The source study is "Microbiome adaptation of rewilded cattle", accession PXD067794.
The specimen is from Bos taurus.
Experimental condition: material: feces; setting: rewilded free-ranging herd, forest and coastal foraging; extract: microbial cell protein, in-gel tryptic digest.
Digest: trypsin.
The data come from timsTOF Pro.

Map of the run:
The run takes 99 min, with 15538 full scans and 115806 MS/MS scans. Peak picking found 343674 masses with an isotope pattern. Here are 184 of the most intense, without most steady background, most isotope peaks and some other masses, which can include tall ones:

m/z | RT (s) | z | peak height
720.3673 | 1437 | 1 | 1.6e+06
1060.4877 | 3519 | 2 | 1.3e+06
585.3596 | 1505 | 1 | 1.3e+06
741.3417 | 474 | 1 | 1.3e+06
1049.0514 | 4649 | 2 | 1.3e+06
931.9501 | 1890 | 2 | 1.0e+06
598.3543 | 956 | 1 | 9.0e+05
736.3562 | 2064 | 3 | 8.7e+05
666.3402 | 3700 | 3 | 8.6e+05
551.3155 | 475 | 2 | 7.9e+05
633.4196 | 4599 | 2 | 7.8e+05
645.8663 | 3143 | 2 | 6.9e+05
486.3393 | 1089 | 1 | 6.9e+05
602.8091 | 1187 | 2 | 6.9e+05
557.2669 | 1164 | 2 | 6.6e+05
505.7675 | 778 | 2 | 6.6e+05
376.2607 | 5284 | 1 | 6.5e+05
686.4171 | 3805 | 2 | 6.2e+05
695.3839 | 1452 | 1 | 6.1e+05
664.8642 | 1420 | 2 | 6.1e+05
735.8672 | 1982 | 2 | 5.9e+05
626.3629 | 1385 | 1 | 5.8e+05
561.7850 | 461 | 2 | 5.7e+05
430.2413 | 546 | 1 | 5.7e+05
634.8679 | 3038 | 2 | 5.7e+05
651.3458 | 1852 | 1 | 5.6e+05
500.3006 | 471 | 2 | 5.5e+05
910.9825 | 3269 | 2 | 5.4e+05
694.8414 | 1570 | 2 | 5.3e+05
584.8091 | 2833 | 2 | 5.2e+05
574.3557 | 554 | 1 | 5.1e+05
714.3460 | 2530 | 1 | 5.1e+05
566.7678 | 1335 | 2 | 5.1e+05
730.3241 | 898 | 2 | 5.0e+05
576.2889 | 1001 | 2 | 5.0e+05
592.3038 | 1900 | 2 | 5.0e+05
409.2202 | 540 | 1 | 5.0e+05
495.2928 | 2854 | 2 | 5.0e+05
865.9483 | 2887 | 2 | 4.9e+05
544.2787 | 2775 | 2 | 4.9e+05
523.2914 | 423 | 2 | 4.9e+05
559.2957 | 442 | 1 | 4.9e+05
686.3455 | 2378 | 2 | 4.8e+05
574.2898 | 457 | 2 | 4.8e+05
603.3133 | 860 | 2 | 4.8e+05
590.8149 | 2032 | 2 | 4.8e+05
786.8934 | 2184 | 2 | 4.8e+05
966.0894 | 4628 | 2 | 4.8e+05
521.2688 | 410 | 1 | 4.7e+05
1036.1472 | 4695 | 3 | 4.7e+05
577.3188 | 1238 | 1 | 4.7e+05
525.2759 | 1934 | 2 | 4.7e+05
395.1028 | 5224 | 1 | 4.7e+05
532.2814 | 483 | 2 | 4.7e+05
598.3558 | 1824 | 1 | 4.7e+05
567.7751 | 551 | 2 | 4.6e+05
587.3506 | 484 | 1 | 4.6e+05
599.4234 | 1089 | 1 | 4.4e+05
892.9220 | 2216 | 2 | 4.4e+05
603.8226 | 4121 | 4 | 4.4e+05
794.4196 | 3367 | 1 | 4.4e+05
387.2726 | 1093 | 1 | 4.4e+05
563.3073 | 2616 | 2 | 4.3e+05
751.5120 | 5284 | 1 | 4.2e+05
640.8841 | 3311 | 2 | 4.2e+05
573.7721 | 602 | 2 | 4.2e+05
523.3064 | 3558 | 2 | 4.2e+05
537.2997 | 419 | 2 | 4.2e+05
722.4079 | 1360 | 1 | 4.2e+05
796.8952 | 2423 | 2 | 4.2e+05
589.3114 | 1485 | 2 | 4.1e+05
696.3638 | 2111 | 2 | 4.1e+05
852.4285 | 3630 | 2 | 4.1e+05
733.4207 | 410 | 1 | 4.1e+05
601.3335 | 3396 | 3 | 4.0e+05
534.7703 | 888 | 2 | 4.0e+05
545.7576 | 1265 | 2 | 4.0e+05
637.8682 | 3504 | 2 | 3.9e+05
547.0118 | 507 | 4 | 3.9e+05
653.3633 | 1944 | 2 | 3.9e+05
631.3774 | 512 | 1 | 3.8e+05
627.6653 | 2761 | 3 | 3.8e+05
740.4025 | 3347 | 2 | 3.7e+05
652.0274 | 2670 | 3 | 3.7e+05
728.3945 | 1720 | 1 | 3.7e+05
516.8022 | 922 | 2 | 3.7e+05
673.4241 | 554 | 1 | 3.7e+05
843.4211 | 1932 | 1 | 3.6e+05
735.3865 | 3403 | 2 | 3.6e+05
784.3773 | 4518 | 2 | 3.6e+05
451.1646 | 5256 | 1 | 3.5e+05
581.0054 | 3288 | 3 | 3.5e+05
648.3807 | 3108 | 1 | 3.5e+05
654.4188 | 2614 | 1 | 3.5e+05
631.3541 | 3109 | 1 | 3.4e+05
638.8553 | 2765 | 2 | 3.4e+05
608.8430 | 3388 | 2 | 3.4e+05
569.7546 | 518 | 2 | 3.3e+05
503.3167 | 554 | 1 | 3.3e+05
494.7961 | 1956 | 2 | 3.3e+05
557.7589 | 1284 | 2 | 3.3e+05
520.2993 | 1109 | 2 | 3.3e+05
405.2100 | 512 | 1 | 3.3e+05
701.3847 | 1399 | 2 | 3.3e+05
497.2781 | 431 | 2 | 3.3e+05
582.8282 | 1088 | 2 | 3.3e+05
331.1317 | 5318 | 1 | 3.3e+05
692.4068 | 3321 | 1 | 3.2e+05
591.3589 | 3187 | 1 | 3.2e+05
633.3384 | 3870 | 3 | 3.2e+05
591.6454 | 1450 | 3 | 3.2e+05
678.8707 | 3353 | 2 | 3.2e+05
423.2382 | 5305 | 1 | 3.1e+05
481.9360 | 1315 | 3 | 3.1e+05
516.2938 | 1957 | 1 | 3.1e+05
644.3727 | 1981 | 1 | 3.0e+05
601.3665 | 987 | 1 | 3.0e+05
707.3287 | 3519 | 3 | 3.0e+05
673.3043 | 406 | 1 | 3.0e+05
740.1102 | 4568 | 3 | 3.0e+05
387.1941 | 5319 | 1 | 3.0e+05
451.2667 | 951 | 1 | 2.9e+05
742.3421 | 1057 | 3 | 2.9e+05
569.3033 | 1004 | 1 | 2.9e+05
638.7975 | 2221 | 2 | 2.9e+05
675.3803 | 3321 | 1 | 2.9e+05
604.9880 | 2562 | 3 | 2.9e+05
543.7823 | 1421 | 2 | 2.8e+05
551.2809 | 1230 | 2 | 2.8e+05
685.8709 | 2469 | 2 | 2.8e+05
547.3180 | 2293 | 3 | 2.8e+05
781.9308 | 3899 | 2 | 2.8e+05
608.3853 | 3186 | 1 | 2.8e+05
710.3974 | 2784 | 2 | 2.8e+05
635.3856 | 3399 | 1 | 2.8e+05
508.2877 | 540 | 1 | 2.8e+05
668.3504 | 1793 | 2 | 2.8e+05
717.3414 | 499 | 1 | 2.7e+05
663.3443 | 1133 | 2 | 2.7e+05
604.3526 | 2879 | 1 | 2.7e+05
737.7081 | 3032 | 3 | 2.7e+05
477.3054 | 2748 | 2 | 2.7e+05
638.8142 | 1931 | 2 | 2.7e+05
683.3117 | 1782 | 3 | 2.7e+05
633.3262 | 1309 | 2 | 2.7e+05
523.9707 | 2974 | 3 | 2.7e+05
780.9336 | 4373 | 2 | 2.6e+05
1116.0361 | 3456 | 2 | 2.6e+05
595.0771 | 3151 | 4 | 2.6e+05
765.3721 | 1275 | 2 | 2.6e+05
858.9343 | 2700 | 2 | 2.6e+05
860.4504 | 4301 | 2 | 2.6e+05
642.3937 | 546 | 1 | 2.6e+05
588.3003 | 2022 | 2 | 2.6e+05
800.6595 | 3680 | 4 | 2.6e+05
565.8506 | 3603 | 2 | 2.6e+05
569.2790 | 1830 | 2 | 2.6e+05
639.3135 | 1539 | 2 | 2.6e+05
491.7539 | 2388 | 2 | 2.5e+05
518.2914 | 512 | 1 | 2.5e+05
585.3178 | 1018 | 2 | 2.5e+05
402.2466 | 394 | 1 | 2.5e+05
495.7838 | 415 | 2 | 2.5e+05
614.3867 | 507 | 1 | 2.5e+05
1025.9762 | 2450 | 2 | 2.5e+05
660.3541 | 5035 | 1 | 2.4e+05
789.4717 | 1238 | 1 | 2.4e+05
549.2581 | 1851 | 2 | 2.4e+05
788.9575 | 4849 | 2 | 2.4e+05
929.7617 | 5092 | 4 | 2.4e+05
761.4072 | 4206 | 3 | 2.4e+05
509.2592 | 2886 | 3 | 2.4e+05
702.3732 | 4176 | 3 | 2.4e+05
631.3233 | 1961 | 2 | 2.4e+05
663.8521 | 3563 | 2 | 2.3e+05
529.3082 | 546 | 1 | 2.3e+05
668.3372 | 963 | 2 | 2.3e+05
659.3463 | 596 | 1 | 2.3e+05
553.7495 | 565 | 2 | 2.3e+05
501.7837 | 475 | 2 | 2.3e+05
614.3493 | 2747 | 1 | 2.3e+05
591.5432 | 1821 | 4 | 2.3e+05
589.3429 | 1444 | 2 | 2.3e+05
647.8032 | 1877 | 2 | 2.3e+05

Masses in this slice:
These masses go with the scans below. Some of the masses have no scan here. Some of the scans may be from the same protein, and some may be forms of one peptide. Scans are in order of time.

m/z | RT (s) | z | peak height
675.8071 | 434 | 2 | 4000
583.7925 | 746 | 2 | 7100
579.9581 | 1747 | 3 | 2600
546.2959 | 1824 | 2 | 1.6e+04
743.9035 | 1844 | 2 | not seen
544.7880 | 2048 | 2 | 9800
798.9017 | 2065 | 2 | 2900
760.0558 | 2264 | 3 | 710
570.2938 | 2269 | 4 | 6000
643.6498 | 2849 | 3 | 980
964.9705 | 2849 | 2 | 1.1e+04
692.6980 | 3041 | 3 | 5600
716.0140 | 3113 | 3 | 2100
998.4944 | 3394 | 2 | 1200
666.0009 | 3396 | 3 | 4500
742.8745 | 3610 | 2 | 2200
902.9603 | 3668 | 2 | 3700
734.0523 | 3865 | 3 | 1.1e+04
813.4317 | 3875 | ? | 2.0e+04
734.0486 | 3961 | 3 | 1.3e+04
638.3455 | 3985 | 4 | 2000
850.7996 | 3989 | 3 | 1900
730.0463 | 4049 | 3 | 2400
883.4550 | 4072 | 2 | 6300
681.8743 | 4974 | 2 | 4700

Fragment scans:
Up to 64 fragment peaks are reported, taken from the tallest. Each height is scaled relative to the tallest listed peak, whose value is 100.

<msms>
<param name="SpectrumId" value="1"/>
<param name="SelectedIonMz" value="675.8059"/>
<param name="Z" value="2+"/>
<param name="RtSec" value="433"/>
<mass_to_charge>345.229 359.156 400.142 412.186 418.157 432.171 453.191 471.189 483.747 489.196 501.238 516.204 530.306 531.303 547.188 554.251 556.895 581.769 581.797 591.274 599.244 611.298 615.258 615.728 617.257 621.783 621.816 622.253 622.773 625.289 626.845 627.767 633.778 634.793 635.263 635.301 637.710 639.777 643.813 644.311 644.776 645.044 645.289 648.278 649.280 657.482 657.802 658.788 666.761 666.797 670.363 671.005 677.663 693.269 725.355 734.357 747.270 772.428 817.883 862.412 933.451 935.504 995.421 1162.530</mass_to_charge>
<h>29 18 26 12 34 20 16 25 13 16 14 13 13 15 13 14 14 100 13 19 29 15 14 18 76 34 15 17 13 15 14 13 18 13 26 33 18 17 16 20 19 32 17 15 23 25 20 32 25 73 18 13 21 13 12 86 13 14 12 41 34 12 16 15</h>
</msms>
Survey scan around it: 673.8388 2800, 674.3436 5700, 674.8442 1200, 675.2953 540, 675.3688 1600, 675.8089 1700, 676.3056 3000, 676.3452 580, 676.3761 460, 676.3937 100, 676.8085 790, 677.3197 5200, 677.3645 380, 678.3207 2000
Fragment matches: 345.229: y3 +AVR | 530.306: y5 +NA | 734.357: y7 +GM(+15.99) | 862.412: y8 +Q | 933.451: y9 +A | 1162.530: y12 +GGD | 581.769: y12++ | 625.289: y13++ +S | 418.157: b5 | 489.196: b6 +A | 617.257: b7 +Q | 670.363: y7-CH4SO | 400.142: b5-H2O | 471.189: b6-H2O | 599.244: b7-H2O | 643.813: precursor-CH4SO++ | 666.797: precursor-H2O++ | 644.311: precursor-CH4SO++ M+1
Rank 1: TSGGDAQGM(+15.99)NAAVR (99%)

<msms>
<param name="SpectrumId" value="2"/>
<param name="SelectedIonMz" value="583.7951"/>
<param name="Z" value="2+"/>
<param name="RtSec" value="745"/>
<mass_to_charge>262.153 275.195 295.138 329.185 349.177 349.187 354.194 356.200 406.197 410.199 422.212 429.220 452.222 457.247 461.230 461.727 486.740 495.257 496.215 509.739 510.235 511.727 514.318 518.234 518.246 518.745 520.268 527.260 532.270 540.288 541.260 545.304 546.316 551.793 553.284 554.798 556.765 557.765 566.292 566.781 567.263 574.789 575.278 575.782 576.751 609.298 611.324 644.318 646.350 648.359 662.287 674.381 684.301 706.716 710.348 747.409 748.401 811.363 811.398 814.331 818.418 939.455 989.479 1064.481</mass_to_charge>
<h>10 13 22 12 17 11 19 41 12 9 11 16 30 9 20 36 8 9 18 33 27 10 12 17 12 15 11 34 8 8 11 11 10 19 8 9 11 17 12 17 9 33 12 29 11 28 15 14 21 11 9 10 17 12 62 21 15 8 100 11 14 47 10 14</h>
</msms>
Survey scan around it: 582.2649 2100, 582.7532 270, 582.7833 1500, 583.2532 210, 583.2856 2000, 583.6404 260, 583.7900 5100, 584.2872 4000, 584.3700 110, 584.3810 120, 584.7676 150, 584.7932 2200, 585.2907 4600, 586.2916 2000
Fragment matches: 262.153: y2 +SR | 349.187: y3 +S | 496.215: y4 +M(+15.99) | 609.298: y5 +L | 710.348: y6 +T | 811.398: y7 +T | 406.197: y7++ | 939.455: y8 +Q | 527.260: y9++ +N | 457.247: b4 | 818.418: b7 +TLM(+15.99) | 545.304: y5-CH4SO | 646.350: y6-CH4SO | 461.230: y8-H2O++ | 461.727: y8-NH3++ | 495.257: y9-CH4SO++ | 518.246: y9-H2O++ | 518.745: y9-NH3++ | 540.288: b5-H2O | 541.260: b5-NH3 | 551.793: precursor-CH4SO++ | 574.789: precursor-H2O++ | 575.278: precursor-NH3++
Rank 1: LNQTTLM(+15.99)SSR (99%)

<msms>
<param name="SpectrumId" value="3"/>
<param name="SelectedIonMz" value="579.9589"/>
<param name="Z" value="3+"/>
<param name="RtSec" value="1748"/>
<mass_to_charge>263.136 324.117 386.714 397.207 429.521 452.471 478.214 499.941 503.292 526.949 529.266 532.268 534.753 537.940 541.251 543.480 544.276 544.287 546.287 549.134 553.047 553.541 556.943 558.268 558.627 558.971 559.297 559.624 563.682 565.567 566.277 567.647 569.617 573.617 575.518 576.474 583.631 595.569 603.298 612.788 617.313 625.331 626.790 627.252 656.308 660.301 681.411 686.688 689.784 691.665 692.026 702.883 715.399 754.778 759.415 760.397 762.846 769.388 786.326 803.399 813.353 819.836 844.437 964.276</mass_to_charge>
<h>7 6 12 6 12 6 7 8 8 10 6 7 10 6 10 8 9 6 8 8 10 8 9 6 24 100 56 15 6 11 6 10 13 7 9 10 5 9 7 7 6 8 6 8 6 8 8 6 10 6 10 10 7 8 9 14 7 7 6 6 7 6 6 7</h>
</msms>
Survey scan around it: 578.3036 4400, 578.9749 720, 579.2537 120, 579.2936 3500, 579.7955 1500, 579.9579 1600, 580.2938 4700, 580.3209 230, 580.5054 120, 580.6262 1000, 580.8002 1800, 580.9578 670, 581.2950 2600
Fragment matches: 844.437: y7 | 702.883: y11++ | 760.397: y12++ +D | 558.627: precursor-CH4SO+++
Rank 1: AM(+15.99)DEKRFDEAIQLR (60%)

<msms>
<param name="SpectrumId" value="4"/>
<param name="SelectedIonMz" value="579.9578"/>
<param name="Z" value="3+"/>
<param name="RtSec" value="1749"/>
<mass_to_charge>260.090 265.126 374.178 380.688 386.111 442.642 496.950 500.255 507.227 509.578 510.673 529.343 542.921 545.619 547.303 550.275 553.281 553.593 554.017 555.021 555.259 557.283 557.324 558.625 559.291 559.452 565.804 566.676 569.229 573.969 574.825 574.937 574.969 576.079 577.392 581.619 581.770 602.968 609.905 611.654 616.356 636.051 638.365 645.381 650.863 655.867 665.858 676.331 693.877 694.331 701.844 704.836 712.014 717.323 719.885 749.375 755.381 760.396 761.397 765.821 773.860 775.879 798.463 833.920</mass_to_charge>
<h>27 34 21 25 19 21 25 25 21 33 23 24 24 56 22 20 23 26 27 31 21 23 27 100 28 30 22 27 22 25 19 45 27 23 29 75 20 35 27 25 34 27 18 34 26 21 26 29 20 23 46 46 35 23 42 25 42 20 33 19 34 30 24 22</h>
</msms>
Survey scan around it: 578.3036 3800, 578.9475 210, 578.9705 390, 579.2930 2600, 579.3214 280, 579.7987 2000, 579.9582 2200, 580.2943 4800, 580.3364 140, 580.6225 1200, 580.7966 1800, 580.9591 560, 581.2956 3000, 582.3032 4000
Fragment matches: 529.343: y4 | 638.365: y10++ | 760.396: y12++ +DE | 833.920: y13++ +M(+15.99) | 374.178: b6++ | 565.804: y9-NH3++ | 693.877: y11-H2O++ | 717.323: b12-NH3++ | 773.860: b13-NH3++ | 558.625: precursor-CH4SO+++
Rank 1: AM(+15.99)DEKRFDEAIQLR (90%)

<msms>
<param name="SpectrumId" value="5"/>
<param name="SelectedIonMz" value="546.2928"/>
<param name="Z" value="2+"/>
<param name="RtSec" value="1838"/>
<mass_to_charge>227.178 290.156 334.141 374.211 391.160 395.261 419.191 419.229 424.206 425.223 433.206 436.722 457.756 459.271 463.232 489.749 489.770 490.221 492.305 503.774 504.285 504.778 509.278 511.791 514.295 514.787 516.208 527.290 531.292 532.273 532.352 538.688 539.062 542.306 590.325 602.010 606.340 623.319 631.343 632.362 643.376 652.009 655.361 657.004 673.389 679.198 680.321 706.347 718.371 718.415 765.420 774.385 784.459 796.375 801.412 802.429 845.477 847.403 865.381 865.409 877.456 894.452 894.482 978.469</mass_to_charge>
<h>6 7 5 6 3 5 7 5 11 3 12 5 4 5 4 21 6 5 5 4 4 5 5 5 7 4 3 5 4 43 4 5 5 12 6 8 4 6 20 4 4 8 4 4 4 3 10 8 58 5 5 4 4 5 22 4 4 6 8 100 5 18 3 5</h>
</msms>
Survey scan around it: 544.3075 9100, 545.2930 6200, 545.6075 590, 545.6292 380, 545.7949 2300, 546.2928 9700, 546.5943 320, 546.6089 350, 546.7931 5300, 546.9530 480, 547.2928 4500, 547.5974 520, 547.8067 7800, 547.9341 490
Fragment matches: 419.191: y3 +EDR | 532.273: y4 +L | 631.343: y5 +V | 718.371: y6 +S | 865.409: y7 +M(+15.99) | 433.206: y7++ | 489.749: y8++ +I | 227.178: b2 +II | 374.211: b3 +M(+15.99) | 673.389: b6 +SVL | 802.429: b7 +E | 801.412: y7-CH4SO | 847.403: y7-H2O | 424.206: y7-H2O++ | 542.306: b5-H2O | 514.295: precursor-CH4SO++ | 334.141: internal M(+15.99)SV
Rank 1: IIM(+15.99)SVLEDR (99%)

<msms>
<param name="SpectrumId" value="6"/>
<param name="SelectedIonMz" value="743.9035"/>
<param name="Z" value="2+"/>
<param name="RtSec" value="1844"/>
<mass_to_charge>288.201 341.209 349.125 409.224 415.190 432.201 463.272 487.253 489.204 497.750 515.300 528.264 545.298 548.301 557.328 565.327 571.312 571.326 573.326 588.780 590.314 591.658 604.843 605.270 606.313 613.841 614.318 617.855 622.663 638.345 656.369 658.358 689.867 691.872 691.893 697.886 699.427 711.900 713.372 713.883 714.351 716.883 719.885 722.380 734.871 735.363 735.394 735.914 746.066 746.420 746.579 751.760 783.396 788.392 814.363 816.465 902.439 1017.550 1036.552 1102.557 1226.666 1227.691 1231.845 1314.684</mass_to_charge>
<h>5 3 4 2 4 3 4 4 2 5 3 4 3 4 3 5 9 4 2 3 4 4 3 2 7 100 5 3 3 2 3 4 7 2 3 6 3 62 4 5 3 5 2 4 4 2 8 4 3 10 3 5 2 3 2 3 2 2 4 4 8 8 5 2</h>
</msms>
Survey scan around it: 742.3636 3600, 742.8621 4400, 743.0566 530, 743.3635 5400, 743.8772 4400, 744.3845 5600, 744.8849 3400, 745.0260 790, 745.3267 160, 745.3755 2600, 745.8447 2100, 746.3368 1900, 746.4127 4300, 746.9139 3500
Fragment matches: nothing assigned
Rank 1: unassigned

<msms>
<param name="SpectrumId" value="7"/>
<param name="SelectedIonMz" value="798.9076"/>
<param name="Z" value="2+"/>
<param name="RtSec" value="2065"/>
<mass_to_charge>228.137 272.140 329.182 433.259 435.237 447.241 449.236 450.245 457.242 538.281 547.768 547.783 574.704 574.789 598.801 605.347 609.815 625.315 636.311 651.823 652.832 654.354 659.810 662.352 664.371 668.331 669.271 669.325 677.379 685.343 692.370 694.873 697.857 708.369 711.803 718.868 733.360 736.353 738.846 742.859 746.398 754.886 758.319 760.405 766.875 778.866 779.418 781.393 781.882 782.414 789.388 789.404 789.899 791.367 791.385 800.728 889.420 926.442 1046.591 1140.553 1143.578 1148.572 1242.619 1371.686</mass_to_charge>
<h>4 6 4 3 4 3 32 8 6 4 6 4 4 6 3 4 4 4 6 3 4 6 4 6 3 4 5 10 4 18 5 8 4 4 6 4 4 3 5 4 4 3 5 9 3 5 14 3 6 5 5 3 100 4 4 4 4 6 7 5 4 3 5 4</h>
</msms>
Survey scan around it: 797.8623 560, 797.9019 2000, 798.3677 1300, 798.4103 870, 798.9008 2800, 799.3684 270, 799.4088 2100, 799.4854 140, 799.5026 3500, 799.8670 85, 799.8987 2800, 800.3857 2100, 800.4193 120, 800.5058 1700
Against scan 2, the neutral mass is about 430.22 Da heavier. Recurring here: that scan's b4. Moved by the same mass: that scan's y2 to 692.370 (y6 here), y3 to 779.418 (y7 here), y4 to 926.442 (y8 here), y6 to 1140.553 (y10 here).
Fragment matches: 449.236: y4 | 605.347: y5 +R | 692.370: y6 +S | 779.418: y7 +S | 926.442: y8 +M(+15.99) | 1140.553: y10 +TL | 685.343: y12++ +QT | 228.137: b2 +LN | 457.242: b4 +QT | 1148.572: b10 | 574.789: b10++ | 651.823: b12++ +PG | 708.369: b13++ +L | 733.360: y13-H2O++ | 654.354: b6-NH3 | 789.899: precursor-H2O++
Rank 1: LNQTTLM(+15.99)SSRPGLY (99%)

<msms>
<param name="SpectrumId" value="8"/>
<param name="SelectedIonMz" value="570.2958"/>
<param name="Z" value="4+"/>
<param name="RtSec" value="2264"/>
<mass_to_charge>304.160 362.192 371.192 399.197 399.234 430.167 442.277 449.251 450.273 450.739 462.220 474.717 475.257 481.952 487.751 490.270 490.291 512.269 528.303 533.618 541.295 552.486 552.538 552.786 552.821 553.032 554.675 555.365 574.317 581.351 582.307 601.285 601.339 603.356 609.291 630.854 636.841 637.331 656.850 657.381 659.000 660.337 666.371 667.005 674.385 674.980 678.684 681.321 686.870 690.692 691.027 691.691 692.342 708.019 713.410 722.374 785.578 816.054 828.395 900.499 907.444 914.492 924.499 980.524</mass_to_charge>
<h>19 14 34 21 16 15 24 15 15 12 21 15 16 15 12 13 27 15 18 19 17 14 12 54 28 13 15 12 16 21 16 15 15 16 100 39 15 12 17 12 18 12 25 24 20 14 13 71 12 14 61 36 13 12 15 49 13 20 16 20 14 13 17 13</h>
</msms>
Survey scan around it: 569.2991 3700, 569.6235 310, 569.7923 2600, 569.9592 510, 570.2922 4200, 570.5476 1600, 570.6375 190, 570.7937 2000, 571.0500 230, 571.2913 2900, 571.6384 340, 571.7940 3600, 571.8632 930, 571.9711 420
Fragment matches: 304.160: y2 +ER | 681.321: y5 +FTE | 667.005: y17+++ | 690.692: y18+++ +A | 552.538: y19++++ +H | 666.371: b13++ | 490.270: b14+++ +H | 582.307: b16+++ +EF | 659.000: b18+++ +TE | 657.381: b13-H2O++ | 914.492: b17-H2O++
Rank 1: AHAEGSTVVRPLLHEFTEER (90%)

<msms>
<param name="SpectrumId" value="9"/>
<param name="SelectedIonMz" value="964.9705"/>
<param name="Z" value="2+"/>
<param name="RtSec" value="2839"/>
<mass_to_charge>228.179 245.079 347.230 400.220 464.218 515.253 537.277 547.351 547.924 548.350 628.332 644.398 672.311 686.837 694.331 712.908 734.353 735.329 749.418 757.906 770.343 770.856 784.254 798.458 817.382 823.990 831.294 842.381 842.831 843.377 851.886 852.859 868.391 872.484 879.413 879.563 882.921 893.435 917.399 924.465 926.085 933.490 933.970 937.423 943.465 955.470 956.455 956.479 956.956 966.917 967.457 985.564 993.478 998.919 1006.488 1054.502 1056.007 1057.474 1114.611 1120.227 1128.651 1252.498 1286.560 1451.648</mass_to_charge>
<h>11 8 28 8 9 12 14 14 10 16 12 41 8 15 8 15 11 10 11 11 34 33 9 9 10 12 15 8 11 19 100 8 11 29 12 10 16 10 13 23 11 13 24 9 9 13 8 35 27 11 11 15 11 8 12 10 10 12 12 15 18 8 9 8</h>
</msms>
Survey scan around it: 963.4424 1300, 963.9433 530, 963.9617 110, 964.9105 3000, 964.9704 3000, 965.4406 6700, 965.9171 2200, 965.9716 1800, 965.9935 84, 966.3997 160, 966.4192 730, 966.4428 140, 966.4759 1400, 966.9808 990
Fragment matches: 347.230: y3 +TVK | 547.351: y5 +SL | 644.398: y6 +P | 872.484: y8 +NN | 985.564: y9 +I | 1114.611: y10 +E | 770.343: y13++ +M(+15.99)M(+31.99)D | 851.886: y14++ +Y | 537.277: b4 | 1057.474: b8 | 843.377: y14-NH3++ | 956.455: precursor-NH3++
Rank 1: ILYM(+15.99)M(+31.99)DEINNPSLTVK (90%)

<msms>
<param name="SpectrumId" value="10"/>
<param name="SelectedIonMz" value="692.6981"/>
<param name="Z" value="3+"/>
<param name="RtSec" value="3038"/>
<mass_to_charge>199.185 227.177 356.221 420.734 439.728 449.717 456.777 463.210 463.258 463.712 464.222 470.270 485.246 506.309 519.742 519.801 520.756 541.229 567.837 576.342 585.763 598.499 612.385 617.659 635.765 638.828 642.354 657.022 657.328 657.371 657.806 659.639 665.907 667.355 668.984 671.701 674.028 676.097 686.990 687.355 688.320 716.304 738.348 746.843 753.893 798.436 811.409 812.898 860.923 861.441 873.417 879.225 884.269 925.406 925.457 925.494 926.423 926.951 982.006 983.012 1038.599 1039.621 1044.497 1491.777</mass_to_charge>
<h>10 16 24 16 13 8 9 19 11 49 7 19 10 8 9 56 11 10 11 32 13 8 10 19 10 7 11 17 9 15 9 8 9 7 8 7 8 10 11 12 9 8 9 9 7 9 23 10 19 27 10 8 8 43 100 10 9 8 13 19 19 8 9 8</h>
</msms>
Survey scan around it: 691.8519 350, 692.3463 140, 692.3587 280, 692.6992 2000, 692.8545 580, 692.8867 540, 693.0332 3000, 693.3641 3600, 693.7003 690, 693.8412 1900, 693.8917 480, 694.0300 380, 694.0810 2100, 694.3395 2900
Fragment matches: 925.406: y7 | 463.210: y7++ | 519.742: y8++ +L | 753.893: y12++ | 811.409: y13++ +D | 925.457: y15++ +EV | 982.006: y16++ +L | 227.177: b2 +LL | 356.221: b3 +E | 420.734: b7++ | 470.270: b8++ +V | 1038.599: b9 +V | 519.801: b9++ | 576.342: b10++ +L | 567.837: b10-NH3++ | 485.246: internal VDNR
Rank 1: LLEVDNRVVLPM(+31.99)EM(+15.99)TIR (85%)

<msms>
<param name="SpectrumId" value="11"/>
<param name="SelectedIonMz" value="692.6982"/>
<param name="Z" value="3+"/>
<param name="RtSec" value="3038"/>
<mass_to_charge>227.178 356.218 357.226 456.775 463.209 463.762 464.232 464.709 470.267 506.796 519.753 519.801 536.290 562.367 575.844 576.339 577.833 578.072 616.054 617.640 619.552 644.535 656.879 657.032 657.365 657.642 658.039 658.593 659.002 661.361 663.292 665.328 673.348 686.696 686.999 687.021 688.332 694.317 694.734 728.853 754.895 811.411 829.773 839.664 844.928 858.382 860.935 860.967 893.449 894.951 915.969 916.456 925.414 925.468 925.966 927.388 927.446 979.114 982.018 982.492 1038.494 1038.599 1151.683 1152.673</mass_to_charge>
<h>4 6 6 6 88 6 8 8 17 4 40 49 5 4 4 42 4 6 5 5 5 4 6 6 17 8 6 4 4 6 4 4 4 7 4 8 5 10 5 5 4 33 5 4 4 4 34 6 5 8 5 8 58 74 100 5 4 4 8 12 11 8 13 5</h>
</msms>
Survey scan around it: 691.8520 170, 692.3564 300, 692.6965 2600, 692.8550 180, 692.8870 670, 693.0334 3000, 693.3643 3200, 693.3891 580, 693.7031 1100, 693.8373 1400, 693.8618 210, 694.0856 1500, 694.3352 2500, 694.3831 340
Same precursor as scan 10 and at about the same time. Shared peaks include scan 10's b9++, b10++, y7, y7++, y8++, y13++, y15++ and y16++.
Fragment matches: 536.290: y4 | 665.328: y5 +E | 925.414: y7 +PM(+31.99) | 463.209: y7++ | 1038.494: y8 +L | 519.753: y8++ | 811.411: y13++ | 860.935: y14++ +V | 925.468: y15++ +E | 982.018: y16++ +L | 227.178: b2 +LL | 356.218: b3 +E | 470.267: b8++ | 1038.599: b9 +V | 519.801: b9++ | 1151.683: b10 +L | 576.339: b10++ | 894.951: b15++ | 916.456: y15-H2O++ | 686.696: precursor-H2O+++ | 687.021: precursor-NH3+++ | 925.966: y15++ M+1
Rank 1: LLEVDNRVVLPM(+31.99)EM(+15.99)TIR (90%)

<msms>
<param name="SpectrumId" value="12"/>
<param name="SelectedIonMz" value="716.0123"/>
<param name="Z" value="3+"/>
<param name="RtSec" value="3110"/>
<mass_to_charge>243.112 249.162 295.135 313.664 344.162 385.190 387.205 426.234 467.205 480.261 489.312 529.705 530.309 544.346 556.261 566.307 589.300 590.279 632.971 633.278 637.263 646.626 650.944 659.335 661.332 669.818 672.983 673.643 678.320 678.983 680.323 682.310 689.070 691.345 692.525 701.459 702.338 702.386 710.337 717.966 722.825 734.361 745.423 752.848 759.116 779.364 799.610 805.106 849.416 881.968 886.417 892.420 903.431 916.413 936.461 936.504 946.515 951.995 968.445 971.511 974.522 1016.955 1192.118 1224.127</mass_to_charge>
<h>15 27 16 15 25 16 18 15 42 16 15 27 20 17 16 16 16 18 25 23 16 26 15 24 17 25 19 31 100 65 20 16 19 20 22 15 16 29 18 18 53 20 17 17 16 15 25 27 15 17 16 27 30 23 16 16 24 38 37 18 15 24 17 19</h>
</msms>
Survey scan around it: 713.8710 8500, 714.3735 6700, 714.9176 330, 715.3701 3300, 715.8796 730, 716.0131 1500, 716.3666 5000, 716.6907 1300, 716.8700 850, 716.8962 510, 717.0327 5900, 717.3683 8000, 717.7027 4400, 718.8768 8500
Fragment matches: 661.332: y5 | 722.825: y12++ | 779.364: y13++ +L | 968.445: y16++ +SQY | 1016.955: y17++ +P | 678.320: y17+++ | 426.234: b4 | 589.300: b5 +Y | 702.386: b6 +L | 916.413: y15-NH3++ | 710.337: precursor-NH3+++
Rank 1: LPSQYLYGFGETEHTTFR (90%)

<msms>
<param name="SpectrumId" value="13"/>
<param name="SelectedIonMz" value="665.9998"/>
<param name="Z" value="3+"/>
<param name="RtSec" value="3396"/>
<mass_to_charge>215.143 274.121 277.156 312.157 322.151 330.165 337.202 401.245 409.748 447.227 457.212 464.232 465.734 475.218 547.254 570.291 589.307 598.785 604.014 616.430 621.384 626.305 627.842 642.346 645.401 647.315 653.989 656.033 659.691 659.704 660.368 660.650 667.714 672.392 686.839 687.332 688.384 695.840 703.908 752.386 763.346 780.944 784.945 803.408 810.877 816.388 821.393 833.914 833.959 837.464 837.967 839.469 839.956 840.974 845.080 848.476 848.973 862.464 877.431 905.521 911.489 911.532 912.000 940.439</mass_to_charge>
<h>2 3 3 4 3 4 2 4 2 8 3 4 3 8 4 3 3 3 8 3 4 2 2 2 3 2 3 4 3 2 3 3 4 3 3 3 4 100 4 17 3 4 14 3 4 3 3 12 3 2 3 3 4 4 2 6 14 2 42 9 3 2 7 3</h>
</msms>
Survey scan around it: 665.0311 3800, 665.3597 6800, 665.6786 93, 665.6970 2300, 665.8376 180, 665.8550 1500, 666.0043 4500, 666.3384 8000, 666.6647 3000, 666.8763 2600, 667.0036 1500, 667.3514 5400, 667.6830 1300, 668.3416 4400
Fragment matches: 547.254: y8++ | 647.315: y10++ +SL | 695.840: y11++ +P | 752.386: y12++ +L | 833.914: y13++ +Y | 877.431: y14++ +S | 330.165: b3 +ELS | 457.212: y7-NH3++ | 686.839: y11-H2O++ | 687.332: y11-NH3++ | 312.157: b3-H2O | 475.218: b4-H2O | 277.156: internal YL
Rank 1: ELSYLPSLYDYSAYRR (90%)

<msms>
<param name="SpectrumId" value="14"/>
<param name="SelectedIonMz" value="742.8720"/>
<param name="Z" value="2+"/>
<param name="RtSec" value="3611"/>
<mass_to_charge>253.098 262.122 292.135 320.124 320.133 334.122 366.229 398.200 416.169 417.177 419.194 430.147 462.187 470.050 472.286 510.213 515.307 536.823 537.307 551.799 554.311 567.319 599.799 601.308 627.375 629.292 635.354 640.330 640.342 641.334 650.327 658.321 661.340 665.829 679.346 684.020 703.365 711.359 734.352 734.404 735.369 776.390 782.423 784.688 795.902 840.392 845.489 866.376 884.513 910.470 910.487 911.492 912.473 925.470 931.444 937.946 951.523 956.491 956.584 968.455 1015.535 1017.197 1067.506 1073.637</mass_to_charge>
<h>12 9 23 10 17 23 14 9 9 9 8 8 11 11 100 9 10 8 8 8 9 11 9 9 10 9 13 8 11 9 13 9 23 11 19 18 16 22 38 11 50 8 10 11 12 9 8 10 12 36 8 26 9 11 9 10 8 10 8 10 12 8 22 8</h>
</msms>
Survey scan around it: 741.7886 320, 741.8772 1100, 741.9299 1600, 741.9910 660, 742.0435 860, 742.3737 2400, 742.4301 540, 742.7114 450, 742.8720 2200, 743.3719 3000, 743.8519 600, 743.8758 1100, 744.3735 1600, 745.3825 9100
Fragment matches: 472.286: y4 | 635.354: y5 +Y | 782.423: y6 +F | 910.470: y8 +GA | 334.122: b2 +WM(+15.99) | 462.187: b3 +Q | 567.319: y10-H2O++ | 734.352: precursor-NH3++
Rank 1: WM(+15.99)QLGAFYPLSR (98%)

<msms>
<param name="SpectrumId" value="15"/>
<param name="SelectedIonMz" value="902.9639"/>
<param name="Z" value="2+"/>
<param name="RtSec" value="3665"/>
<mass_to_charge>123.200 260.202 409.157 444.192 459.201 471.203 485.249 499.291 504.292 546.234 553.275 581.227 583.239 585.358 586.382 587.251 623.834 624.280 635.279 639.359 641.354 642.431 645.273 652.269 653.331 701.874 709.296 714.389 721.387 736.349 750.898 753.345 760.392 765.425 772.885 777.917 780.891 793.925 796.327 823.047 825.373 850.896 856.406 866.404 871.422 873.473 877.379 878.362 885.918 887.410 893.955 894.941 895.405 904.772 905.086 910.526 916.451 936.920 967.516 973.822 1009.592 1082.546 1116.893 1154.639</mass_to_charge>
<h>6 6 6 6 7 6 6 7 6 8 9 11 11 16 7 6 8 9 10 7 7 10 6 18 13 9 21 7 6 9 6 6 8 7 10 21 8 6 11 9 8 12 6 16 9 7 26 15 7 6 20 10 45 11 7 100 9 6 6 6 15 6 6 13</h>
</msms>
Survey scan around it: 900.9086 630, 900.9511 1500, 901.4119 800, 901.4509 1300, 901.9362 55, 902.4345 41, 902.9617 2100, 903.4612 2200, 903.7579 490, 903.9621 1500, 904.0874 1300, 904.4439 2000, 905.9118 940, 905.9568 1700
Fragment matches: 260.202: y2 +IK | 585.358: y5 +PEV | 910.526: y8 +PDL | 1009.592: y9 +V | 777.917: y14++ | 581.227: b4 | 652.269: b5 +A | 709.296: b6 +G | 796.327: b7 +S | 895.405: b8 +V | 877.379: b8-H2O | 878.362: b8-NH3 | 624.280: a5 | 893.955: precursor-H2O++ | 459.201: internal QW(+15.99)AG
Rank 1: YSQW(+15.99)AGSVPDLPEVIK (55%)

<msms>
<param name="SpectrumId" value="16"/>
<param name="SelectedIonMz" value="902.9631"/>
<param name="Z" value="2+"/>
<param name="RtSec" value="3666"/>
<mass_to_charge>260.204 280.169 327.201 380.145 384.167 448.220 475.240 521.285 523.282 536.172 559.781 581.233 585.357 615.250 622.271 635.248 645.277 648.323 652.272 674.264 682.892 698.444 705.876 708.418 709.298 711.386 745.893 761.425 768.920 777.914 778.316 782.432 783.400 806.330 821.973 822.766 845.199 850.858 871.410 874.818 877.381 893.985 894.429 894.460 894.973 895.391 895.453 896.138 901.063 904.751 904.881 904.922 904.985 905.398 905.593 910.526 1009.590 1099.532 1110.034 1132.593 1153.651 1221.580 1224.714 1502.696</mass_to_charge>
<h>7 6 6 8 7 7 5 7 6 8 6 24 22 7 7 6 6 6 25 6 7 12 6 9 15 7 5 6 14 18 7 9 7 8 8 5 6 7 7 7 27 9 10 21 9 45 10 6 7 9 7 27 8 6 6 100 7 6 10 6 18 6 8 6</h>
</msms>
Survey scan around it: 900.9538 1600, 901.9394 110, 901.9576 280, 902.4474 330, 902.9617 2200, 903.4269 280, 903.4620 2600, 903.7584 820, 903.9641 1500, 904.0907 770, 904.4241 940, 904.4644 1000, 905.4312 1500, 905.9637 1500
Fragment matches: 585.357: y5 | 698.444: y6 +L | 910.526: y8 +PD | 1009.590: y9 +V | 1153.651: y11 +GS | 777.914: y14++ +QW(+15.99)A | 581.233: b4 | 652.272: b5 +A | 709.298: b6 +G | 895.391: b8 +SV | 768.920: y14-H2O++ | 635.248: b5-NH3 | 778.316: b7-H2O | 877.381: b8-H2O | 894.460: precursor-NH3++
Rank 1: YSQW(+15.99)AGSVPDLPEVIK (70%)

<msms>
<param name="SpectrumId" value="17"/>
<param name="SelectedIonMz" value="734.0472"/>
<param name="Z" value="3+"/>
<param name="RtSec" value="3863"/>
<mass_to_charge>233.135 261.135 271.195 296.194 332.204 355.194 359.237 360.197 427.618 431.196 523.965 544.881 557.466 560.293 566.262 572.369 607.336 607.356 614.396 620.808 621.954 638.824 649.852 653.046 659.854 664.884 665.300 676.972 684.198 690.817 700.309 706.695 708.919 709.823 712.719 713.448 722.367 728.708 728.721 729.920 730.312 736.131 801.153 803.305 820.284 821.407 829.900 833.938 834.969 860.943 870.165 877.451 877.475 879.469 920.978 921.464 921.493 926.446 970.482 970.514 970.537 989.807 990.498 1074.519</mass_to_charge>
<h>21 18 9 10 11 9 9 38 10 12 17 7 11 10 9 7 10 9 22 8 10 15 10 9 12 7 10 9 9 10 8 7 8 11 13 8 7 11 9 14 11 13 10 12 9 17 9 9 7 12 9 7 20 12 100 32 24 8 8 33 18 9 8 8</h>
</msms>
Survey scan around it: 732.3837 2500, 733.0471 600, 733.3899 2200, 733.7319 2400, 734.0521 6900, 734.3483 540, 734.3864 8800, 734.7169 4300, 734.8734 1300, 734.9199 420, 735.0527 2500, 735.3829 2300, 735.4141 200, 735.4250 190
Fragment matches: 614.396: y6 | 713.448: y7 +V | 833.938: y15++ | 877.451: y16++ +S | 920.978: y17++ +S | 970.514: y18++ +V | 360.197: b3 +M(+15.99)LV | 990.498: b9 | 233.135: a2 | 332.204: a3 | 712.719: precursor-CH4SO+++
Rank 1: M(+15.99)LVSSEDVLHSW(+15.99)AVPSLGLK (35%)

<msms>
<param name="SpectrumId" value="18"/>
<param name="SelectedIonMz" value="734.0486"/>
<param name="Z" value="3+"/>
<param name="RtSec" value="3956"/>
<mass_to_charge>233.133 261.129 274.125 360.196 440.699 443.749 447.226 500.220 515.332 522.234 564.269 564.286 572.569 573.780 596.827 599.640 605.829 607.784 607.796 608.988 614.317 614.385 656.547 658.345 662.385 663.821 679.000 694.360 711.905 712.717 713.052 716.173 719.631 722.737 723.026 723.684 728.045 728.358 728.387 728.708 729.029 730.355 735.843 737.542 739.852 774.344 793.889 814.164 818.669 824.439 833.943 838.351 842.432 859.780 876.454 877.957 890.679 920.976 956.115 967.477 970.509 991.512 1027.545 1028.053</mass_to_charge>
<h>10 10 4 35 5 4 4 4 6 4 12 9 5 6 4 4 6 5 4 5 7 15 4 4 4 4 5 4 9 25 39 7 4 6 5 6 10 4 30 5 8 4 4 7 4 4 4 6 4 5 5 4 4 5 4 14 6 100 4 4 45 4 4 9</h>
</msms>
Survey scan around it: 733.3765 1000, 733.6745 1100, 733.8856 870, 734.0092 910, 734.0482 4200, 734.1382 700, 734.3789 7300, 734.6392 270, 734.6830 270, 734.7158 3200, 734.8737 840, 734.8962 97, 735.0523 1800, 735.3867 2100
Fragment matches: 614.385: y6 | 605.829: y11++ | 662.385: y12++ +L | 711.905: y13++ +V | 833.943: y15++ +ED | 920.976: y17++ +SS | 614.317: y17+++ | 970.509: y18++ +V | 261.129: b2 +M(+15.99)L | 360.196: b3 +V | 447.226: b4 +S | 564.269: b10++ | 607.784: b11++ +S | 793.889: b14++ +W(+15.99)AV | 596.827: y11-H2O++ | 233.133: a2 | 712.717: precursor-CH4SO+++ | 728.045: precursor-H2O+++ | 728.387: precursor-NH3+++ | 713.052: precursor-CH4SO+++ M+1
Rank 1: M(+15.99)LVSSEDVLHSW(+15.99)AVPSLGLK (70%)

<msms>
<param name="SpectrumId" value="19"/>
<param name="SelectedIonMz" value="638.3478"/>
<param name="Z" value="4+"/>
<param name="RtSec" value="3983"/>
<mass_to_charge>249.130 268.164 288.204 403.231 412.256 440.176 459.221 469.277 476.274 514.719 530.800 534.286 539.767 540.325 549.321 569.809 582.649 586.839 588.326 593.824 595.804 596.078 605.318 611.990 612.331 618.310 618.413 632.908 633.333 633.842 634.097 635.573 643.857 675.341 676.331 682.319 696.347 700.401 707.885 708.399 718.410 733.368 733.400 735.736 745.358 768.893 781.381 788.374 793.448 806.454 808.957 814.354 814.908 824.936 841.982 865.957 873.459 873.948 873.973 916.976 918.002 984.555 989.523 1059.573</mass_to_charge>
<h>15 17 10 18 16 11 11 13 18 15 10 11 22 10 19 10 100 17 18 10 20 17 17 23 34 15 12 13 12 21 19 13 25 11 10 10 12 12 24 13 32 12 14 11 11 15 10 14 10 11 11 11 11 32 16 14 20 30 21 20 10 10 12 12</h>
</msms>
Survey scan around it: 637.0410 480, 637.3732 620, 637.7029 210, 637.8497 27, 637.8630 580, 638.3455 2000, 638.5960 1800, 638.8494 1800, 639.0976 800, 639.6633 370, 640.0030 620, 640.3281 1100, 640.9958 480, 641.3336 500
Fragment matches: 1059.573: y9 | 586.839: y10++ +L | 643.857: y11++ +N | 707.885: y12++ +Q | 824.936: y14++ +SF | 873.459: y15++ +P | 582.649: y15+++ | 916.976: y16++ +S | 605.318: b5 | 718.410: b6 +L | 989.523: b9 +SPS | 984.555: y8-H2O | 700.401: b6-H2O | 814.908: b15-NH3++ | 633.842: precursor-H2O++++ | 268.164: internal LGP | 634.097: precursor-H2O++++ M+1
Rank 1: KLDFTLSPSFQNLGPLIEQM(+15.99)KK (90%)

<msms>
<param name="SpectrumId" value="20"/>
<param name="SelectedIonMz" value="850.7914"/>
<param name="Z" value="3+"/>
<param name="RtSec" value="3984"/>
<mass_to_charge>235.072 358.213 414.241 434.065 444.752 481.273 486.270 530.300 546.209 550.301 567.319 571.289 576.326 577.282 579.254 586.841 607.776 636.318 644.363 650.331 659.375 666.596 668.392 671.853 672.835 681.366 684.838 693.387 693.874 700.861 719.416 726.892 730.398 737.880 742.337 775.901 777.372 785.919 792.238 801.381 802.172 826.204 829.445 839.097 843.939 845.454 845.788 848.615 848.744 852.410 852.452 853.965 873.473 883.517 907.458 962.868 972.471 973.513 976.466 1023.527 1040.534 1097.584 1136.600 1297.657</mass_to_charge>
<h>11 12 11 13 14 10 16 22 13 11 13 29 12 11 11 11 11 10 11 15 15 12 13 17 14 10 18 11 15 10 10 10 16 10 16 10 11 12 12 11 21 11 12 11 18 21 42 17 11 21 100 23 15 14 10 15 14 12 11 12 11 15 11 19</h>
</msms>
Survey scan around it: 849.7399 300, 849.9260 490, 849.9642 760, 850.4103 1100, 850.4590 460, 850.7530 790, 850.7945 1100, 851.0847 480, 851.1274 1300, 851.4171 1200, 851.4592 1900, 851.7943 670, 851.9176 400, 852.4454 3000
Fragment matches: 550.301: y4 | 530.300: y9++ | 586.841: y10++ +L | 873.473: y15++ | 973.513: y17++ +LS | 1097.584: y19++ +FT | 1136.600: b10 | 444.752: y7-NH3++ | 486.270: b4-H2O | 737.880: b13-NH3++
Rank 1: KLDFTLSPSFQNLGPLIEQM(+15.99)KK (90%)

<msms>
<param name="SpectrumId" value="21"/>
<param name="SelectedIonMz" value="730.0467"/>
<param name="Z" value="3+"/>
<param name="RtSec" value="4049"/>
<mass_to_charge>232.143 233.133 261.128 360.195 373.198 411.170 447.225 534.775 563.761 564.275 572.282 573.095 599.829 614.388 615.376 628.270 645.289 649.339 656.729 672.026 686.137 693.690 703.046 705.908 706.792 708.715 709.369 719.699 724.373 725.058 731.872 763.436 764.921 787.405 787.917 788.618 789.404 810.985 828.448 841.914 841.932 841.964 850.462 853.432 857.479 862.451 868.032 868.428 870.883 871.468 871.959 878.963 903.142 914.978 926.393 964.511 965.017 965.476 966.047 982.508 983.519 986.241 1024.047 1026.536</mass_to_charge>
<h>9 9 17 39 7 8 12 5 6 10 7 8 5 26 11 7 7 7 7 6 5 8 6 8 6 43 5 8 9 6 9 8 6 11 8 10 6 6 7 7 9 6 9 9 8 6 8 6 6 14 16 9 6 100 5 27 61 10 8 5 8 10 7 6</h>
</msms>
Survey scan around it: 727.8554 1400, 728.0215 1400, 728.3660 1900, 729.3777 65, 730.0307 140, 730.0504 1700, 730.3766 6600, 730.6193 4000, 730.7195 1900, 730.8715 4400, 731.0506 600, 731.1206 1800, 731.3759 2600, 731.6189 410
Fragment matches: 614.388: y6 | 599.829: y11++ | 705.908: y13++ +VL | 871.468: y16++ +SED | 914.978: y17++ +S | 964.511: y18++ +V | 261.128: b2 +M(+15.99)L | 360.195: b3 +V | 447.225: b4 +S | 564.275: b10++ | 862.451: y16-H2O++ | 645.289: b6-H2O | 233.133: a2 | 708.715: precursor-CH4SO+++ | 724.373: precursor-NH3+++ | 965.017: y18++ M+1
Rank 1: M(+15.99)LVSSEDVLHSW(+3.99)AVPSLGLK (35%)

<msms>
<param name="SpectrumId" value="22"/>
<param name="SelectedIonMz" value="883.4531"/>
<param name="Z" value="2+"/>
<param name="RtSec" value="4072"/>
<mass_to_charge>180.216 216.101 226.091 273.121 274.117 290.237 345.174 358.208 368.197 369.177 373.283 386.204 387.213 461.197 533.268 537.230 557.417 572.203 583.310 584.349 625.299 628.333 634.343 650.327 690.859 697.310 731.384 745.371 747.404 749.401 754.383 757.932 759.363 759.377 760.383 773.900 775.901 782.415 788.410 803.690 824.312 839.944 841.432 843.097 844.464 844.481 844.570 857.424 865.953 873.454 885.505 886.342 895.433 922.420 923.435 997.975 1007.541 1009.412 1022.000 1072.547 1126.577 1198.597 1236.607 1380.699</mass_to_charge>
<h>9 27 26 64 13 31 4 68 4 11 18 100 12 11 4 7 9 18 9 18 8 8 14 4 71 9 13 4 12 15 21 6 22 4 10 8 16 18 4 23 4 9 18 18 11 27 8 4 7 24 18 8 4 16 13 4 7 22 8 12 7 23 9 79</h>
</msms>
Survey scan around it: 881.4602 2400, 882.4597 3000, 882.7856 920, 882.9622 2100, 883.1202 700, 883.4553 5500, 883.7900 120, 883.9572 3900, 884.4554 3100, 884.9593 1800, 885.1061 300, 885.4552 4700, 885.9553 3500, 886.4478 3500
Fragment matches: 373.283: y3 +LLK | 844.481: y8 | 1007.541: y9 +Y | 1380.699: y12 +PEF | 690.859: y12++ | 747.404: y13++ +I | 775.901: y14++ +G | 839.944: y15++ +Q | 216.101: b2 +SQ | 273.121: b3 +G | 386.204: b4 +I | 759.363: b7 +PEF | 922.420: b8 +Y | 368.197: b4-H2O | 369.177: b4-NH3 | 358.208: a4
Rank 1: SQGIPEFYGDDIALLK (90%)

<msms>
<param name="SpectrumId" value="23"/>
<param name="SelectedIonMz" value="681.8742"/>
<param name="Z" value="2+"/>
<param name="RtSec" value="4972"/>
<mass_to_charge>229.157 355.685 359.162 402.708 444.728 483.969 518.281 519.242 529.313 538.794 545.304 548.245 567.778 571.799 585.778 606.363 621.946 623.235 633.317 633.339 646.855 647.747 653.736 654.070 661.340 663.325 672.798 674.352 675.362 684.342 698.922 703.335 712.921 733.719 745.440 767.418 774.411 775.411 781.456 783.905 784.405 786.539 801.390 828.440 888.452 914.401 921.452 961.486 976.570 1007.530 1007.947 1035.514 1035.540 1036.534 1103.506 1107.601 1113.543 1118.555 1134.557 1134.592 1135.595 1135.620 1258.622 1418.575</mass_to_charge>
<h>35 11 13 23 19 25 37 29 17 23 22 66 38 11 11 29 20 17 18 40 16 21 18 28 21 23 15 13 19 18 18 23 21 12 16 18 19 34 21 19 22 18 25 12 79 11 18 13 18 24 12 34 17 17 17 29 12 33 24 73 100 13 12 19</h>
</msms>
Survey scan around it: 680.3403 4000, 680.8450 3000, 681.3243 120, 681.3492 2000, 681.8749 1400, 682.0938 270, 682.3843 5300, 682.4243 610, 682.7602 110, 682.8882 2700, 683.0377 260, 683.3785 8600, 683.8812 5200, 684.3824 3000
Fragment matches: 229.157: y2 +PL | 548.245: b5 | 661.340: b6 +I | 774.411: b7 +L | 888.452: b8 +N | 444.728: b8++ | 1035.514: b9 +F | 1134.592: b10 +V | 1007.530: a9 | 1135.595: b10 M+1
Rank 1: (-17.03)-QHLEGILNFVPL (99%)

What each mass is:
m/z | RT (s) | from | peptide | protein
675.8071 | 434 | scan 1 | TSGGDAQGM(+15.99)NAAVR | PFKL (or a close relative)
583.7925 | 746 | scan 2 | LNQTTLM(+15.99)SSR | MT-CO2
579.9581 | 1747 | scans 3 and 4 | AM(+15.99)DEKRFDEAIQLR | PFKL
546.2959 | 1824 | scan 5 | IIM(+15.99)SVLEDR | C2
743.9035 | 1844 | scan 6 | unknown | -
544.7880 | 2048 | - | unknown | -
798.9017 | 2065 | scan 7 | LNQTTLM(+15.99)SSRPGLY | MT-CO2
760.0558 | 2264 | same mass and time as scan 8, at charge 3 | AHAEGSTVVRPLLHEFTEER | MGAM
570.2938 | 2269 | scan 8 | AHAEGSTVVRPLLHEFTEER | MGAM
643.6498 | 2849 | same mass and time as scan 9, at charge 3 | ILYM(+15.99)M(+31.99)DEINNPSLTVK | MT-CO2
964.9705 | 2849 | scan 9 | ILYM(+15.99)M(+31.99)DEINNPSLTVK | MT-CO2
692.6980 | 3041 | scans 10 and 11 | LLEVDNRVVLPM(+31.99)EM(+15.99)TIR | MT-CO2
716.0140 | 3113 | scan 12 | LPSQYLYGFGETEHTTFR | MGAM
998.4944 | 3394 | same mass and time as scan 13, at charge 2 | ELSYLPSLYDYSAYRR | C7
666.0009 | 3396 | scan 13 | ELSYLPSLYDYSAYRR | C7
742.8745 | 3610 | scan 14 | WM(+15.99)QLGAFYPLSR | MGAM
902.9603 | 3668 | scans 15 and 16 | YSQW(+15.99)AGSVPDLPEVIK (uncertain) | C7, if the peptide is right
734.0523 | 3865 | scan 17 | M(+15.99)LVSSEDVLHSW(+15.99)AVPSLGLK (only a guess) | MT-CO2, if the peptide is right
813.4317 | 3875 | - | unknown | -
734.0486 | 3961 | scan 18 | M(+15.99)LVSSEDVLHSW(+15.99)AVPSLGLK (uncertain) | MT-CO2, if the peptide is right
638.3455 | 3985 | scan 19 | KLDFTLSPSFQNLGPLIEQM(+15.99)KK | MGAM
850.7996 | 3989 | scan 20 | KLDFTLSPSFQNLGPLIEQM(+15.99)KK | MGAM
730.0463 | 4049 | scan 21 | M(+15.99)LVSSEDVLHSW(+3.99)AVPSLGLK (only a guess) | MT-CO2, if the peptide is right
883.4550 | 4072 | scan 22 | SQGIPEFYGDDIALLK | C2
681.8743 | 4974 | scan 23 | (-17.03)-QHLEGILNFVPL | C2

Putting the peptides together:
- Scans 1 and 4: 2 peptides of ATP-dependent 6-phosphofructokinase, liver type (PFKL, A1A4J1). These scans cover residues 22-35 and 361-374 of its 780 residues. 1 of the peptides could also come from a close relative. Scan 3 may belong here too.
- Scans 2, 7, 9, 10 and 11: 4 peptides of Cytochrome c oxidase subunit 2 (MT-CO2, P68530). These scans cover residues 83-98, 135-151 and 179-192 of its 227 residues. Scans 17, 18 and 21 may belong here too.
- Scans 5, 22 and 23: 3 peptides of Complement C2 (C2, Q3SYW2). These scans cover residues 305-313, 552-567 and 739-750 of its 750 residues.
- Scans 8, 12, 14, 19 and 20: 4 peptides of Maltase-glucoamylase 2 (putative) (MGAM, G3N3S2). These scans cover residues 622-633, 1104-1121, 1264-1285 and 1602-1621 of its 2717 residues.